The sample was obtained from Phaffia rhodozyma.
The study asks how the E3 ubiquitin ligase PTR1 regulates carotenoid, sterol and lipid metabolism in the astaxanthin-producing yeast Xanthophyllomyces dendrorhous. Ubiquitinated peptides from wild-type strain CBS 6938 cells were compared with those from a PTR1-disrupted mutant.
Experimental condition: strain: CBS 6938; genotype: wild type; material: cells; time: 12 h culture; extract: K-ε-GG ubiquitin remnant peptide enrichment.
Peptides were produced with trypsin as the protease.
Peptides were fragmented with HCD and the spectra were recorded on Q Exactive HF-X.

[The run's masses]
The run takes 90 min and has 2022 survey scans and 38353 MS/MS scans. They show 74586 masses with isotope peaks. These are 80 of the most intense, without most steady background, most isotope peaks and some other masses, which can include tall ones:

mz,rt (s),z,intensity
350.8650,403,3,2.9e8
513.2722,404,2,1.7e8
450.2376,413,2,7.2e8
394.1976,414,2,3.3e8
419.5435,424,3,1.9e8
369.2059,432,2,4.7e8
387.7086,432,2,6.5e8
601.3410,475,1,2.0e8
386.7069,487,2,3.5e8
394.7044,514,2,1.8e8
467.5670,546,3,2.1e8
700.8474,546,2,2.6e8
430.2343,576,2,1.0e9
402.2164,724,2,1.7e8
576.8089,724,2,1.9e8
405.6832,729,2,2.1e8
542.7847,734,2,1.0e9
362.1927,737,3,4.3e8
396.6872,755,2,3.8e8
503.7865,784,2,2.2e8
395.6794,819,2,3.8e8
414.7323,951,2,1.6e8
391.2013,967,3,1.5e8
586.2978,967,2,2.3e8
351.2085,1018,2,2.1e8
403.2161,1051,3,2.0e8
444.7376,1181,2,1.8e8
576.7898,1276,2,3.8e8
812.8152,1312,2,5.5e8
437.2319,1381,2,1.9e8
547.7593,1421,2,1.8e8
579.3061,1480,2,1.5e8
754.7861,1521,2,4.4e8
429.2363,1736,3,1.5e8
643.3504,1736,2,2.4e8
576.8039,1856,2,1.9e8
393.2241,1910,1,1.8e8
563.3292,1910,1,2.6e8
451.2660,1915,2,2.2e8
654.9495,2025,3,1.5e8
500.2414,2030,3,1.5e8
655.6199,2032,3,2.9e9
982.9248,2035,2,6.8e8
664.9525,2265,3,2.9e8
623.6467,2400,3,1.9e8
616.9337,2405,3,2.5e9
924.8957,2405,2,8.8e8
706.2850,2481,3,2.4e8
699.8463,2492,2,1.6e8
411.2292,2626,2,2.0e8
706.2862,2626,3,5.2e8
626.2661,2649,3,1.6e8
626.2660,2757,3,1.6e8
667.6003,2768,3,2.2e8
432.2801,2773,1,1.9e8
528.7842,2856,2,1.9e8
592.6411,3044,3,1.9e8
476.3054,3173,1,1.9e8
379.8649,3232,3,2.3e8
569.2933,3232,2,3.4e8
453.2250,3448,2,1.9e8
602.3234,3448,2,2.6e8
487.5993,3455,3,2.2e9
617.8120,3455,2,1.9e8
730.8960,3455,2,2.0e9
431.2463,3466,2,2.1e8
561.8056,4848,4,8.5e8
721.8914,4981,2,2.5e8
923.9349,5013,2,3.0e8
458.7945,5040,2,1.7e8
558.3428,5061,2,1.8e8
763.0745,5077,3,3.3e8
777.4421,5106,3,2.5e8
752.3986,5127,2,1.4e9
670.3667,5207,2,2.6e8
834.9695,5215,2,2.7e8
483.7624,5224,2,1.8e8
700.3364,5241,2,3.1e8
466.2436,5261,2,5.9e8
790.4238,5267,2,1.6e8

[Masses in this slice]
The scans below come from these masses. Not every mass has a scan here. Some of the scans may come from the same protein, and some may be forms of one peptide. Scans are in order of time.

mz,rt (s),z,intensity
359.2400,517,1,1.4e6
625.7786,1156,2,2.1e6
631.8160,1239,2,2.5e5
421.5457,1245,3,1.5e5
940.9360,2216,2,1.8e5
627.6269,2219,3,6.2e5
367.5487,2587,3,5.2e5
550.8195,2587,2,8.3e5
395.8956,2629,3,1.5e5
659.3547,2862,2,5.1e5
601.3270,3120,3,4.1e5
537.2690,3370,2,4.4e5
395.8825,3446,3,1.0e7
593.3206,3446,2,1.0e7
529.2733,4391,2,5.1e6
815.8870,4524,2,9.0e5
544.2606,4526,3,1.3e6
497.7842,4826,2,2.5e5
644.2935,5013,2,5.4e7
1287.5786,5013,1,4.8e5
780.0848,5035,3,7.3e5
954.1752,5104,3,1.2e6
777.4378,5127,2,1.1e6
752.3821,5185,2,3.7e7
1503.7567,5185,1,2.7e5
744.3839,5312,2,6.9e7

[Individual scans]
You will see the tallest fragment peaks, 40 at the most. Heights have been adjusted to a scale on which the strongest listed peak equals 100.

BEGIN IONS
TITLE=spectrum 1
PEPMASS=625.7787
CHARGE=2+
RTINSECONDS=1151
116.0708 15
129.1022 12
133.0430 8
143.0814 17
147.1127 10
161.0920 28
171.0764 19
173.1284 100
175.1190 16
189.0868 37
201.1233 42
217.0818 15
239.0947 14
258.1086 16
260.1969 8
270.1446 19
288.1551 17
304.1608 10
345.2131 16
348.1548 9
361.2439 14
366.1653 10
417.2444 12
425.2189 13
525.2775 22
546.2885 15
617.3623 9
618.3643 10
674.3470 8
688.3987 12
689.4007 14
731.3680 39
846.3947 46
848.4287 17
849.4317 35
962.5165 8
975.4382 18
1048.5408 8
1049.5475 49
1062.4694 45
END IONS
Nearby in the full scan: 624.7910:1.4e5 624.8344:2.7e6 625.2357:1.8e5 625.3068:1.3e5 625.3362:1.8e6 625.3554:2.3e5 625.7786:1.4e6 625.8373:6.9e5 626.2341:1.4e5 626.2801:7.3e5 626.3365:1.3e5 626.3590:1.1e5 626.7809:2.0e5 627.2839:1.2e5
Peak identities:
175.12: y1 +R
304.16: y2 +E
417.24: y3 +L
546.29: y4 +E
674.35: y5 +Q
731.37: y6 +G
846.39: y7 +D
975.44: y8 +E
1062.47: y9 +S
189.09: b2 +ST
171.08: b2-18
258.11: b3-18
161.09: a2
Sequence: STSEDGQELER - 99%
From: Elongation factor 2 (A0A0F7SHF5, Phaffia rhodozyma)

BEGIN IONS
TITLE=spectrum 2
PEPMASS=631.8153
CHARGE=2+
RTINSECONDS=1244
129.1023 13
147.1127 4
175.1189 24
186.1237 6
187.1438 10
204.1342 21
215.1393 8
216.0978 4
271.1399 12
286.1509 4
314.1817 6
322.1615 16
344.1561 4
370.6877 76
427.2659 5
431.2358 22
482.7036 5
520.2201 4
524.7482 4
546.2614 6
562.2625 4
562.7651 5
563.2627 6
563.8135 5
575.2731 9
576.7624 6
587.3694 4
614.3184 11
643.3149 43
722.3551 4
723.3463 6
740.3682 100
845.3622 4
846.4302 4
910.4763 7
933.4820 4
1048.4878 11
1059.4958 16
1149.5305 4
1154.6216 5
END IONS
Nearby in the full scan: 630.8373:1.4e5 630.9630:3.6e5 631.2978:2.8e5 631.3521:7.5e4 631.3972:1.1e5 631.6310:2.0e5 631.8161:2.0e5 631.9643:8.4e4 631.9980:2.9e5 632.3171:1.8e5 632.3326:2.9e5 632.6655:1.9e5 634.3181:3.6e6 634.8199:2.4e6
Peak identities:
147.11: y1 +K
204.13: y2 +G
846.43: y7
1048.49: y9 +SD
524.75: y9(2+)
1149.53: y10 +T
575.27: y10(2+)
215.14: b2 +LT
1059.50: b9
129.10: y1-18
186.12: y2-18
187.14: a2
Sequence: LTSDERELDGK - 99%
From: Elongation factor 2 (A0A0F7SHF5, Phaffia rhodozyma)

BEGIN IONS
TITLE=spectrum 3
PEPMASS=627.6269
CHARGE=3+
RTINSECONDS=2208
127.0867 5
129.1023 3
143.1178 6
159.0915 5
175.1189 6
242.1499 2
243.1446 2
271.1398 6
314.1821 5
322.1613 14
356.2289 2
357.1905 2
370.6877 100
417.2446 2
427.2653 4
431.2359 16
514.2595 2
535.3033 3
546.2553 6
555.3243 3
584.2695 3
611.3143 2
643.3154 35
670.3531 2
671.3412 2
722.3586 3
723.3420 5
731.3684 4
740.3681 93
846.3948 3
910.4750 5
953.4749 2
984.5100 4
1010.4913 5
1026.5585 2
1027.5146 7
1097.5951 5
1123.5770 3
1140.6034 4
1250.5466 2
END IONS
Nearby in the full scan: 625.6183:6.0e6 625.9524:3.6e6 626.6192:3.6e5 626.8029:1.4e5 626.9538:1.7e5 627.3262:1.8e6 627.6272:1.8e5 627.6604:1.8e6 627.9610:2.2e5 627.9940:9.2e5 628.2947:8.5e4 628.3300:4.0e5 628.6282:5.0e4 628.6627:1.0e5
Against scan 1, the neutral mass is about 630.32 Da heavier. Shared peaks include scan 1's y1, y3, y6 and y7.
Peak identities:
175.12: y1 +R
417.24: y3 +LE
731.37: y6 +GQE
846.39: y7 +D
1250.55: y11
159.09: W immonium
Sequence: WTTK[GG]STSEDGQELER - 90%
From: Elongation factor 2 (A0A0F7SHF5, Phaffia rhodozyma)

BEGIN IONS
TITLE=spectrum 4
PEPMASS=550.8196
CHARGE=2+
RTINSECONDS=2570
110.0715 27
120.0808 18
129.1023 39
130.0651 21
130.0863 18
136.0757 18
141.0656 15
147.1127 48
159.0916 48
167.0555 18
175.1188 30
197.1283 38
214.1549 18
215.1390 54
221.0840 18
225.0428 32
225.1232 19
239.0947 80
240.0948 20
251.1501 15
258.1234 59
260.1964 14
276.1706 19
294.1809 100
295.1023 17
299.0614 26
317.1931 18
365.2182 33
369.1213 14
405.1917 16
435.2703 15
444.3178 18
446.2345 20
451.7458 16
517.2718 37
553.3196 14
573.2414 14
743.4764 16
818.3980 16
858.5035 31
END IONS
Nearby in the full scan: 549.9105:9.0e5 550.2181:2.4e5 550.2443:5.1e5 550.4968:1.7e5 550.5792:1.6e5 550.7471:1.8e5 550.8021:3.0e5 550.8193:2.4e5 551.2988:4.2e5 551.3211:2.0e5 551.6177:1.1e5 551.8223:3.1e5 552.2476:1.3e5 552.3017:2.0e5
Peak identities:
147.11: y1 +K
260.20: y2 +L
444.32: y4 +AL
743.48: y6 +GK[GG]
858.50: y7 +D
129.10: y1-18
130.09: y1-17
225.12: b2-18
215.14: a2
Sequence: ELDGK[GG]ALLK - 99%
From: Elongation factor 2 (A0A0F7SHF5, Phaffia rhodozyma)
Apparently also in the isolation window: TGYHNPC[Carbamidomethyl]GGWAEAAR/3 at m/z 549.58, with y1 175.12, y3 317.19, y4 446.23, y5 517.27, b5 573.24

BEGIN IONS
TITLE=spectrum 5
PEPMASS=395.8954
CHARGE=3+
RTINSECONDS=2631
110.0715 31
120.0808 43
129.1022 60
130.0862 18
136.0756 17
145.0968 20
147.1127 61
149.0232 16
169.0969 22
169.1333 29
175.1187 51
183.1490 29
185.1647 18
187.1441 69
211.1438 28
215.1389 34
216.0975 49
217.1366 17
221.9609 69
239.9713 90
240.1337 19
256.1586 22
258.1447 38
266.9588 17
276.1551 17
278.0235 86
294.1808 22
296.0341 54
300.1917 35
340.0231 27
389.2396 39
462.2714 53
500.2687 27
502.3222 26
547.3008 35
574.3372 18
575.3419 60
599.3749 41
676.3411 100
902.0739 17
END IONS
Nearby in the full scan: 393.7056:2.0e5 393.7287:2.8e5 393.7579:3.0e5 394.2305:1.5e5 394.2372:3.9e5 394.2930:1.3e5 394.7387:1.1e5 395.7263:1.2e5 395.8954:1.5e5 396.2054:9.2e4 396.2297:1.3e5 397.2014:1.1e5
Peak identities:
147.11: y1 +K
276.16: y2 +E
389.24: y3 +L
502.32: y4 +L
599.37: y5 +P
300.19: y5(2+)
258.14: b2 +KE
500.27: b4 +EI
129.10: y1-18
130.09: y1-17
240.13: b2-18
Sequence: KEEISPLLEK - 99%
From: Elongation factor 2 (A0A0F7SHF5, Phaffia rhodozyma)

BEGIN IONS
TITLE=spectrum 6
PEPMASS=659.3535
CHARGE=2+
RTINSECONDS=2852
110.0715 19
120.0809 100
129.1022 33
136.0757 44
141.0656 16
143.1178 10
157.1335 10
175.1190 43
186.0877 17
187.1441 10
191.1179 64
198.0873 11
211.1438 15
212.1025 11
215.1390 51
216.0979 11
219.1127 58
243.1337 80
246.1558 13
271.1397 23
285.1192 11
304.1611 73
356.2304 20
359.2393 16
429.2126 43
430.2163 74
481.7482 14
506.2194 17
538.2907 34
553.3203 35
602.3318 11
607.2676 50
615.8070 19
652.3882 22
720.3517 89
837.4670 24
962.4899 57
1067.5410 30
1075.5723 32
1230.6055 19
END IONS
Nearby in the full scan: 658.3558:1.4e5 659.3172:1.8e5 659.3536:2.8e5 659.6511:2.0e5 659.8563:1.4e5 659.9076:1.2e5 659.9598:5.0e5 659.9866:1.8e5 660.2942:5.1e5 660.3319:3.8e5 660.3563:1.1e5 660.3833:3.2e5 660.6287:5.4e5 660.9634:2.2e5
Peak identities:
175.12: y1 +R
304.16: y2 +E
506.22: y4 +SD
607.27: y5 +T
720.35: y6 +L
962.49: y7 +K[GG]
481.75: y7(2+)
1075.57: y8 +I
538.29: y8(2+)
243.13: b2 +LE
215.14: a2
356.23: int IK[GG]
Sequence: LEIK[GG]LTSDER - 99%
From: Elongation factor 2 (A0A0F7SHF5, Phaffia rhodozyma)

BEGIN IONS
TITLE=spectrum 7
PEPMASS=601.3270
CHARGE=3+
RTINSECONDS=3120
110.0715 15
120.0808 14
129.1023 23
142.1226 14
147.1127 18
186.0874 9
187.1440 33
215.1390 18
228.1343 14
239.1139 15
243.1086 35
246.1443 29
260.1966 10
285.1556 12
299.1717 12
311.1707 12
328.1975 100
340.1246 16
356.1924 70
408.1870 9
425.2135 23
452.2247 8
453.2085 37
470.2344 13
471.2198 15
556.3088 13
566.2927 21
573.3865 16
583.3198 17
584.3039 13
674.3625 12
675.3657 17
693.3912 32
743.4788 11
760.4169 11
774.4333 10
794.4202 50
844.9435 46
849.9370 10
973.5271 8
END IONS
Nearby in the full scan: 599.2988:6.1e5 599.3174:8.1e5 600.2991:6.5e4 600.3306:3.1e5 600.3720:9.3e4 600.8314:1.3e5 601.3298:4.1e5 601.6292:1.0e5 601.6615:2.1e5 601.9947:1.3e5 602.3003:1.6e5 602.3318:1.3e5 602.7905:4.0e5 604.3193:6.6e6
Relative to scan 4, this peptide measures about 701.33 Da heavier. Shared peaks include that scan's y1, y2 and y6.
Peak identities:
147.11: y1 +K
260.20: y2 +L
187.14: y3(2+) +L
743.48: y6 +GK[GG]A
693.39: y11(2+)
794.42: y13(2+) +SD
844.94: y14(2+) +T
215.14: b2 +LT
129.10: y1-18
Sequence: LTSDERELDGK[GG]ALLK - 98%
From: Elongation factor 2 (A0A0F7SHF5, Phaffia rhodozyma)

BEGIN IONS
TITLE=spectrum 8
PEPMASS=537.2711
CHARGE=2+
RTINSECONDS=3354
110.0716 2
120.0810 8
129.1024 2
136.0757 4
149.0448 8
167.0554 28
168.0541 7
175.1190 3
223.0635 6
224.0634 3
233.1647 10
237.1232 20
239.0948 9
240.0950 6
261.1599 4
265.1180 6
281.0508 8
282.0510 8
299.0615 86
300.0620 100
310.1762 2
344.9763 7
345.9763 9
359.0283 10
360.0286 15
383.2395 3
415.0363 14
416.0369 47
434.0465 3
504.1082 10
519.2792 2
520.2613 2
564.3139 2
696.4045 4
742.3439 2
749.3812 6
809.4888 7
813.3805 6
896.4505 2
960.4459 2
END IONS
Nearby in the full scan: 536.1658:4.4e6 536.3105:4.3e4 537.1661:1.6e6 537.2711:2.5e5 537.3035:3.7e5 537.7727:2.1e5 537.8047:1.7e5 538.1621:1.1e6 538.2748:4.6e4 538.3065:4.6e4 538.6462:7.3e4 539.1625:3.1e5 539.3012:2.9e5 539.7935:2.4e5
Peak identities:
310.18: y2 +YK
742.34: y6
813.38: y7 +A
960.45: y8 +F
261.16: b2 +IF
129.10: y1-18
749.38: y7-64
896.45: y8-64
233.16: a2
120.08: F immonium
136.08: Y immonium
Sequence: IFAAVM[Oxidation]DYK - 90%
From: Elongation factor 2 (A0A0F7SHF5, Phaffia rhodozyma)

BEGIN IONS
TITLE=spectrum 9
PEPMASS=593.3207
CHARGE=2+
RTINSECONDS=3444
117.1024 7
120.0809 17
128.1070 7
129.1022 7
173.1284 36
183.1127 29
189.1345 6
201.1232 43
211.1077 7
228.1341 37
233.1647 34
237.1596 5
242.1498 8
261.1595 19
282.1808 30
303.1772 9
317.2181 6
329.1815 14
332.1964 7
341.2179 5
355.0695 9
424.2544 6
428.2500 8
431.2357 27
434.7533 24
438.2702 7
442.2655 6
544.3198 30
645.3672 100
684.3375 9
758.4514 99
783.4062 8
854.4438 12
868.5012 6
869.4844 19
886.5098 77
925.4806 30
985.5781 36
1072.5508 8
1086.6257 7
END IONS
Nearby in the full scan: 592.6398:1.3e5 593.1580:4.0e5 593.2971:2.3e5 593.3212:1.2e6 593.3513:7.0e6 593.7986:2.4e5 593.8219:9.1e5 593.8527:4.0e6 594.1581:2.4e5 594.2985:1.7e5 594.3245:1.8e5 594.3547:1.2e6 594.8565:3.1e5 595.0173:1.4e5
Against scan 8, the neutral mass is about 112.10 Da heavier. Recurring here: that scan's b2. Shifted by that mass: scan 8's y6 to 854.44 (y7 here), y7 to 925.48 (y8 here), y8 to 1072.55 (y9 here).
Peak identities:
438.27: y3 +YKK
684.34: y5 +MD
783.41: y6 +V
854.44: y7 +A
925.48: y8 +A
1072.55: y9 +F
261.16: b2 +IF
332.20: b3 +A
129.10: y1-18
233.16: a2
120.08: F immonium
Sequence: IFAAVMDYKK - 99%
From: Elongation factor 2 (A0A0F7SHF5, Phaffia rhodozyma)

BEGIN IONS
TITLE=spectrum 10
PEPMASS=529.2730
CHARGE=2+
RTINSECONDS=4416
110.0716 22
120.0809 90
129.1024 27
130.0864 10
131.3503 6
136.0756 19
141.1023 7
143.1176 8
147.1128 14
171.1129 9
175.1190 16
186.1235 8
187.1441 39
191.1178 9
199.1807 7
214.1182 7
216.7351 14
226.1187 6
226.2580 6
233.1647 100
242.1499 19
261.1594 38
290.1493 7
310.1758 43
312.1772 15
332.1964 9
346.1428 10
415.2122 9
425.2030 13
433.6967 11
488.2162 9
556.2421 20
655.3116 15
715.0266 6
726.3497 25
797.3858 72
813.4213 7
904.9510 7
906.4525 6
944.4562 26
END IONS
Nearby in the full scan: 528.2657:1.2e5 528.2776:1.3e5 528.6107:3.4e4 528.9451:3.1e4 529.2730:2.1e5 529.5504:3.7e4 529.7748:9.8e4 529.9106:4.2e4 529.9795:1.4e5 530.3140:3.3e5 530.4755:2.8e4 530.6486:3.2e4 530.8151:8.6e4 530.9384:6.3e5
Relative to scan 8, this peptide measures about 16.00 Da lighter. Recurring here: scan 8's b2 and y2. Shifted by that mass: that scan's y6 to 726.35, y7 to 797.39, y8 to 944.46.
Peak identities:
147.11: y1 +K
310.18: y2 +Y
425.20: y3 +D
556.24: y4 +M
655.31: y5 +V
726.35: y6 +A
797.39: y7 +A
944.46: y8 +F
261.16: b2 +IF
332.20: b3 +A
129.10: y1-18
130.09: y1-17
233.16: a2
143.12: int AV-28
171.11: int AV
242.15: int AAV
290.15: int FAA
346.14: int VMD
120.08: F immonium
136.08: Y immonium
Sequence: IFAAVMDYK - 99%
From: Elongation factor 2 (A0A0F7SHF5, Phaffia rhodozyma)

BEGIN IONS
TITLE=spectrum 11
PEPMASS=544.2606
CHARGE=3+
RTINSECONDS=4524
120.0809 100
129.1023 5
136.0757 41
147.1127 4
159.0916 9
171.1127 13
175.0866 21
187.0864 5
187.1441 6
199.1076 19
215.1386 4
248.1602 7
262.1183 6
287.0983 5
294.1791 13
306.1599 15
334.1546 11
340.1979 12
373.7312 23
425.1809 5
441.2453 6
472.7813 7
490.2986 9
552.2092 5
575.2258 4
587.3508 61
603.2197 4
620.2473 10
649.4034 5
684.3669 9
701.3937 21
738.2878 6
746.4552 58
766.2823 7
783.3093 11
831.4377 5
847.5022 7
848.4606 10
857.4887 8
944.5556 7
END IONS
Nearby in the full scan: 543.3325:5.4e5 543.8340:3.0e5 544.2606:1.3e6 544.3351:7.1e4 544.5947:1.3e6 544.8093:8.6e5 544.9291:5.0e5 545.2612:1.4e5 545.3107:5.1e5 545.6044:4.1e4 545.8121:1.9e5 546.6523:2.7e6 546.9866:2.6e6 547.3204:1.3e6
Peak identities:
147.11: y1 +K
248.16: y2 +T
490.30: y3 +K[GG]
587.35: y4 +P
294.18: y4(2+)
701.39: y5 +N
848.46: y6 +F
334.15: b2 +FW
620.25: b5 +GDN
783.31: b6 +Y
129.10: y1-18
684.37: y5-17
831.44: y6-17
603.22: b5-17
766.28: b6-17
306.16: a2
262.12: int FN
287.10: int GDN
340.20: int PK[GG]
425.18: int NYF
441.25: int PK[GG]T
120.08: F immonium
136.08: Y immonium
159.09: W immonium
Sequence: FWGDNYFNPK[GG]TK - 99%
From: Elongation factor 2 (A0A0F7SHF5, Phaffia rhodozyma)
Apparently also in the isolation window: GSPTPTLFLR/2 at m/z 544.81, with y5 649.40, y6 746.46, y7 847.50, y8 944.56

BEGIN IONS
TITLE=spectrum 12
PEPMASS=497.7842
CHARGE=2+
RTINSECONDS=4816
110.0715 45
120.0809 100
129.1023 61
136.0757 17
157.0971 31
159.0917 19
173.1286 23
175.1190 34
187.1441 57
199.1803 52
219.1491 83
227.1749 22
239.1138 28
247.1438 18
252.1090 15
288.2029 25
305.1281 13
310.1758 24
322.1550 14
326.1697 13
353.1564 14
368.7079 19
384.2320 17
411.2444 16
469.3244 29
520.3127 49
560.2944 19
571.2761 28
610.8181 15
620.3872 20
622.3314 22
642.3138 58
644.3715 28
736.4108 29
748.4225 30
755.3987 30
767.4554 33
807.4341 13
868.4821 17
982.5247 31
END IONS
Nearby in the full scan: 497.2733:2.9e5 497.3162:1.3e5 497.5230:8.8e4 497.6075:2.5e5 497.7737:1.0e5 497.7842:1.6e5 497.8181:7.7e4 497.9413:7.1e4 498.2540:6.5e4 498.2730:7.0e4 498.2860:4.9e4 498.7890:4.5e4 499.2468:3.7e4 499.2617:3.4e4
Peak identities:
310.18: y2 +YK
520.31: y4 +PI
748.42: y6 +LD
247.14: b2 +FV
129.10: y1-18
219.15: a2
326.17: int LDP
120.08: F immonium
136.08: Y immonium
Sequence: FVLDPIYK - 30% / anything else - 70%
From: Elongation factor 2 (A0A0F7SHF5, Phaffia rhodozyma), if the peptide is right

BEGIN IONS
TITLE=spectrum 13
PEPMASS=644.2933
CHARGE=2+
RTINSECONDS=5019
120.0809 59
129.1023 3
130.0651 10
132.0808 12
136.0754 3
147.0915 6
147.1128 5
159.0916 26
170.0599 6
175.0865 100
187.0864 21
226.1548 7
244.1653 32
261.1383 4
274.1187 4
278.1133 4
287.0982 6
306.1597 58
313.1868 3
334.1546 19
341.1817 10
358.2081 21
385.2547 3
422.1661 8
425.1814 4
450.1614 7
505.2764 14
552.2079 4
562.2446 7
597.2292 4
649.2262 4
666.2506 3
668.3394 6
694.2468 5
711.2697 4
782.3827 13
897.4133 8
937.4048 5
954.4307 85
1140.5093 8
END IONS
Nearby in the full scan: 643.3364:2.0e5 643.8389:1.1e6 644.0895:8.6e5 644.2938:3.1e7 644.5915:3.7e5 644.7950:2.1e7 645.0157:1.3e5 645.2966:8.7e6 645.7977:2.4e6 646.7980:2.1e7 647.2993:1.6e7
Against scan 11, this peptide measures about 343.19 Da lighter. Recurring here: that scan's b2 and y1. Moved by the same mass: that scan's y4 to 244.17 (y2 here), y5 to 358.21 (y3 here), y6 to 505.28 (y4 here).
Peak identities:
147.11: y1 +K
244.17: y2 +P
358.21: y3 +N
505.28: y4 +F
668.34: y5 +Y
782.38: y6 +N
897.41: y7 +D
954.43: y8 +G
1140.51: y9 +W
334.15: b2 +FW
129.10: y1-18
226.15: y2-18
341.18: y3-17
937.40: y8-17
562.24: y9-17(2+)
306.16: a2
278.11: int NY
287.10: int GDN
425.18: int NYF
450.16: int GDNY
120.08: F immonium
136.08: Y immonium
159.09: W immonium
Sequence: FWGDNYFNPK - 99%
From: Elongation factor 2 (A0A0F7SHF5, Phaffia rhodozyma)

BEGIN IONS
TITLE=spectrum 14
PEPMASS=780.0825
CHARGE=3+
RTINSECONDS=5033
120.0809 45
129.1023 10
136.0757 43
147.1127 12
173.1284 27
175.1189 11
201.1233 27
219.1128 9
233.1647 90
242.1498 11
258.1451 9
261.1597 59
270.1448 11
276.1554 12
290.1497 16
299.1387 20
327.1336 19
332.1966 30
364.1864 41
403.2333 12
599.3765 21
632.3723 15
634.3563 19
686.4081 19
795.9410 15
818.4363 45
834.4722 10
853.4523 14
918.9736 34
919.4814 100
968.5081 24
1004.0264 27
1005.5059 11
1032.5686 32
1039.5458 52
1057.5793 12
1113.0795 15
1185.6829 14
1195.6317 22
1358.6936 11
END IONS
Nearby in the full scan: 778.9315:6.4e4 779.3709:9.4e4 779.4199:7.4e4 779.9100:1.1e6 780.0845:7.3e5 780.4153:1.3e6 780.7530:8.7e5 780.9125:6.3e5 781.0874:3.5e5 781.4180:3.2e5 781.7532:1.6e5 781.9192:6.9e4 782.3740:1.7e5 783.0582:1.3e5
Relative to scan 5, the neutral mass is about 1152.56 Da heavier. Shared peaks include that scan's y1, y2 and y5.
Peak identities:
147.11: y1 +K
276.16: y2 +E
599.38: y5 +PLL
686.41: y6 +S
1057.58: y9 +EEI
1185.68: y10 +K
795.94: y12(2+) +YK[GG]
853.45: y13(2+) +D
968.51: y15(2+) +VM
1004.03: y16(2+) +A
1039.55: y17(2+) +A
1113.08: y18(2+) +F
261.16: b2 +IF
332.20: b3 +A
403.23: b4 +A
129.10: y1-18
258.15: y2-18
233.16: a2
173.13: int IS-28
201.12: int IS
219.11: int FA
242.15: int AAV
290.15: int FAA
120.08: F immonium
136.08: Y immonium
Sequence: IFAAVMDYK[GG]KEEISPLLEK - 99%
From: Elongation factor 2 (A0A0F7SHF5, Phaffia rhodozyma)

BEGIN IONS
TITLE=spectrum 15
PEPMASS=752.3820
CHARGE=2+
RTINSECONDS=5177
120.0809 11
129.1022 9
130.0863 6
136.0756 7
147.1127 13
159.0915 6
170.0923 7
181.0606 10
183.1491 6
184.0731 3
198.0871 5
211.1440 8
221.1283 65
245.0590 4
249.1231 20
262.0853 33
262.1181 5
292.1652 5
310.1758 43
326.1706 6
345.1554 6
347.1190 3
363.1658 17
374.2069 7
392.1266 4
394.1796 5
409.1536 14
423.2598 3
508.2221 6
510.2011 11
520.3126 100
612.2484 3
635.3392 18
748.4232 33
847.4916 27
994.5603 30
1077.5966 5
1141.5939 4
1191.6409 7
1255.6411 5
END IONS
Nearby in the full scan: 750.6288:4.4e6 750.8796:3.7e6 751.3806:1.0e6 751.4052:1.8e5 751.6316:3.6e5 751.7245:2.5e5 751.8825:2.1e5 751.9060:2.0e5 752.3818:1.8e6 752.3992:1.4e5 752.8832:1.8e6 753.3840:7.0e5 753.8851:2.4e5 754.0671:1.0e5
Peak identities:
147.11: y1 +K
310.18: y2 +Y
423.26: y3 +I
520.31: y4 +P
635.34: y5 +D
748.42: y6 +L
847.49: y7 +V
994.56: y8 +F
1141.59: y9 +M[Oxidation]
1255.64: y10 +N
249.12: b2 +TF
363.17: b3 +N
510.20: b4 +M[Oxidation]
129.10: y1-18
130.09: y1-17
292.17: y2-18
1077.60: y9-64
1191.64: y10-64
345.16: b3-18
221.13: a2
183.15: int PI-28
211.14: int PI
262.09: int NM[Oxidation]
262.12: int FN
326.17: int LDP
374.21: int PIY
394.18: int M[Oxidation]FV
409.15: int FNM[Oxidation]
508.22: int NM[Oxidation]FV
120.08: F immonium
136.08: Y immonium
Sequence: TFNM[Oxidation]FVLDPIYK - 99%
From: Elongation factor 2 (A0A0F7SHF5, Phaffia rhodozyma)

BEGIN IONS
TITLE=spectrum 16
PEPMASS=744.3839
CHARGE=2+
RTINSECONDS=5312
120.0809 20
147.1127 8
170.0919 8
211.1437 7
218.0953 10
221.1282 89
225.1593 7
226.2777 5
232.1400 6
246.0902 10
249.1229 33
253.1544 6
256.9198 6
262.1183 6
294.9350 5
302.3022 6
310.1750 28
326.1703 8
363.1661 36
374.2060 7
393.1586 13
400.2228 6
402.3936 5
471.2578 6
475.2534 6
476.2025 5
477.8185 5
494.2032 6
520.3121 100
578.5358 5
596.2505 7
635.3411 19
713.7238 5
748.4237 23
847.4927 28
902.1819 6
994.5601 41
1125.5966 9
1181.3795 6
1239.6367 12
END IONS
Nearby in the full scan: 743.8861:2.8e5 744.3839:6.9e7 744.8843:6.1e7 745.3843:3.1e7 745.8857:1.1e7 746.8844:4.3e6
Relative to scan 15, this peptide measures about 16.00 Da lighter. The peaks in common include that scan's b3, y1, y2, y4, y5, y6, y7 and y8. Shifted by that mass: that scan's b4 to 494.20, y9 to 1125.60, y10 to 1239.64.
Peak identities:
147.11: y1 +K
310.18: y2 +Y
520.31: y4 +PI
635.34: y5 +D
748.42: y6 +L
847.49: y7 +V
994.56: y8 +F
1125.60: y9 +M
1239.64: y10 +N
249.12: b2 +TF
363.17: b3 +N
494.20: b4 +M
221.13: a2
211.14: int PI
218.10: int NM-28
246.09: int NM
262.12: int FN
326.17: int LDP
374.21: int PIY
393.16: int FNM
475.25: int FVLD
120.08: F immonium
Sequence: TFNMFVLDPIYK - 99%
From: Elongation factor 2 (A0A0F7SHF5, Phaffia rhodozyma)

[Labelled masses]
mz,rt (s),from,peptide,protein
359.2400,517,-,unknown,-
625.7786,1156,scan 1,STSEDGQELER,Elongation factor 2 (A0A0F7SHF5)
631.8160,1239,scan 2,LTSDERELDGK,Elongation factor 2 (A0A0F7SHF5)
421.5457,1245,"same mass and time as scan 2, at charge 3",LTSDERELDGK,Elongation factor 2 (A0A0F7SHF5)
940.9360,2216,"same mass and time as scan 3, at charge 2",WTTK[GG]STSEDGQELER,Elongation factor 2 (A0A0F7SHF5)
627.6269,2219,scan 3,WTTK[GG]STSEDGQELER,Elongation factor 2 (A0A0F7SHF5)
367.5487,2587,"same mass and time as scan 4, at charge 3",ELDGK[GG]ALLK,Elongation factor 2 (A0A0F7SHF5)
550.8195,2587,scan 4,ELDGK[GG]ALLK,Elongation factor 2 (A0A0F7SHF5)
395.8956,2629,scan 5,KEEISPLLEK,Elongation factor 2 (A0A0F7SHF5)
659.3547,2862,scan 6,LEIK[GG]LTSDER,Elongation factor 2 (A0A0F7SHF5)
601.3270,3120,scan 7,LTSDERELDGK[GG]ALLK,Elongation factor 2 (A0A0F7SHF5)
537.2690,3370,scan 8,IFAAVM[Oxidation]DYK,Elongation factor 2 (A0A0F7SHF5)
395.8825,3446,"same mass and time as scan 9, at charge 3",IFAAVMDYKK,Elongation factor 2 (A0A0F7SHF5)
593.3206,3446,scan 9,IFAAVMDYKK,Elongation factor 2 (A0A0F7SHF5)
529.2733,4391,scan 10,IFAAVMDYK,Elongation factor 2 (A0A0F7SHF5)
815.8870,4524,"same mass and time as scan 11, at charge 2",FWGDNYFNPK[GG]TK,Elongation factor 2 (A0A0F7SHF5)
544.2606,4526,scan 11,FWGDNYFNPK[GG]TK,Elongation factor 2 (A0A0F7SHF5)
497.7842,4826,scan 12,FVLDPIYK (only a guess),"Elongation factor 2 (A0A0F7SHF5), if the peptide is right"
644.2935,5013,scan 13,FWGDNYFNPK,Elongation factor 2 (A0A0F7SHF5)
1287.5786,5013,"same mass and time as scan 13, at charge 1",FWGDNYFNPK,Elongation factor 2 (A0A0F7SHF5)
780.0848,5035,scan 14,IFAAVMDYK[GG]KEEISPLLEK,Elongation factor 2 (A0A0F7SHF5)
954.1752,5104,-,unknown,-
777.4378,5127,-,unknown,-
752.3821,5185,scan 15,TFNM[Oxidation]FVLDPIYK,Elongation factor 2 (A0A0F7SHF5)
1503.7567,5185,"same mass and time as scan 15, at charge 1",TFNM[Oxidation]FVLDPIYK,Elongation factor 2 (A0A0F7SHF5)
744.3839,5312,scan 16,TFNMFVLDPIYK,Elongation factor 2 (A0A0F7SHF5)

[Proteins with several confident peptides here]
- Scans 1, 2, 3, 4, 5, 6, 7, 8, 9, 10, 11, 13, 14, 15 and 16: 13 peptides of Elongation factor 2 (A0A0F7SHF5, Phaffia rhodozyma). These scans cover residues 236-247 and 249-313 of its 834 residues. Scan 12 may belong here too.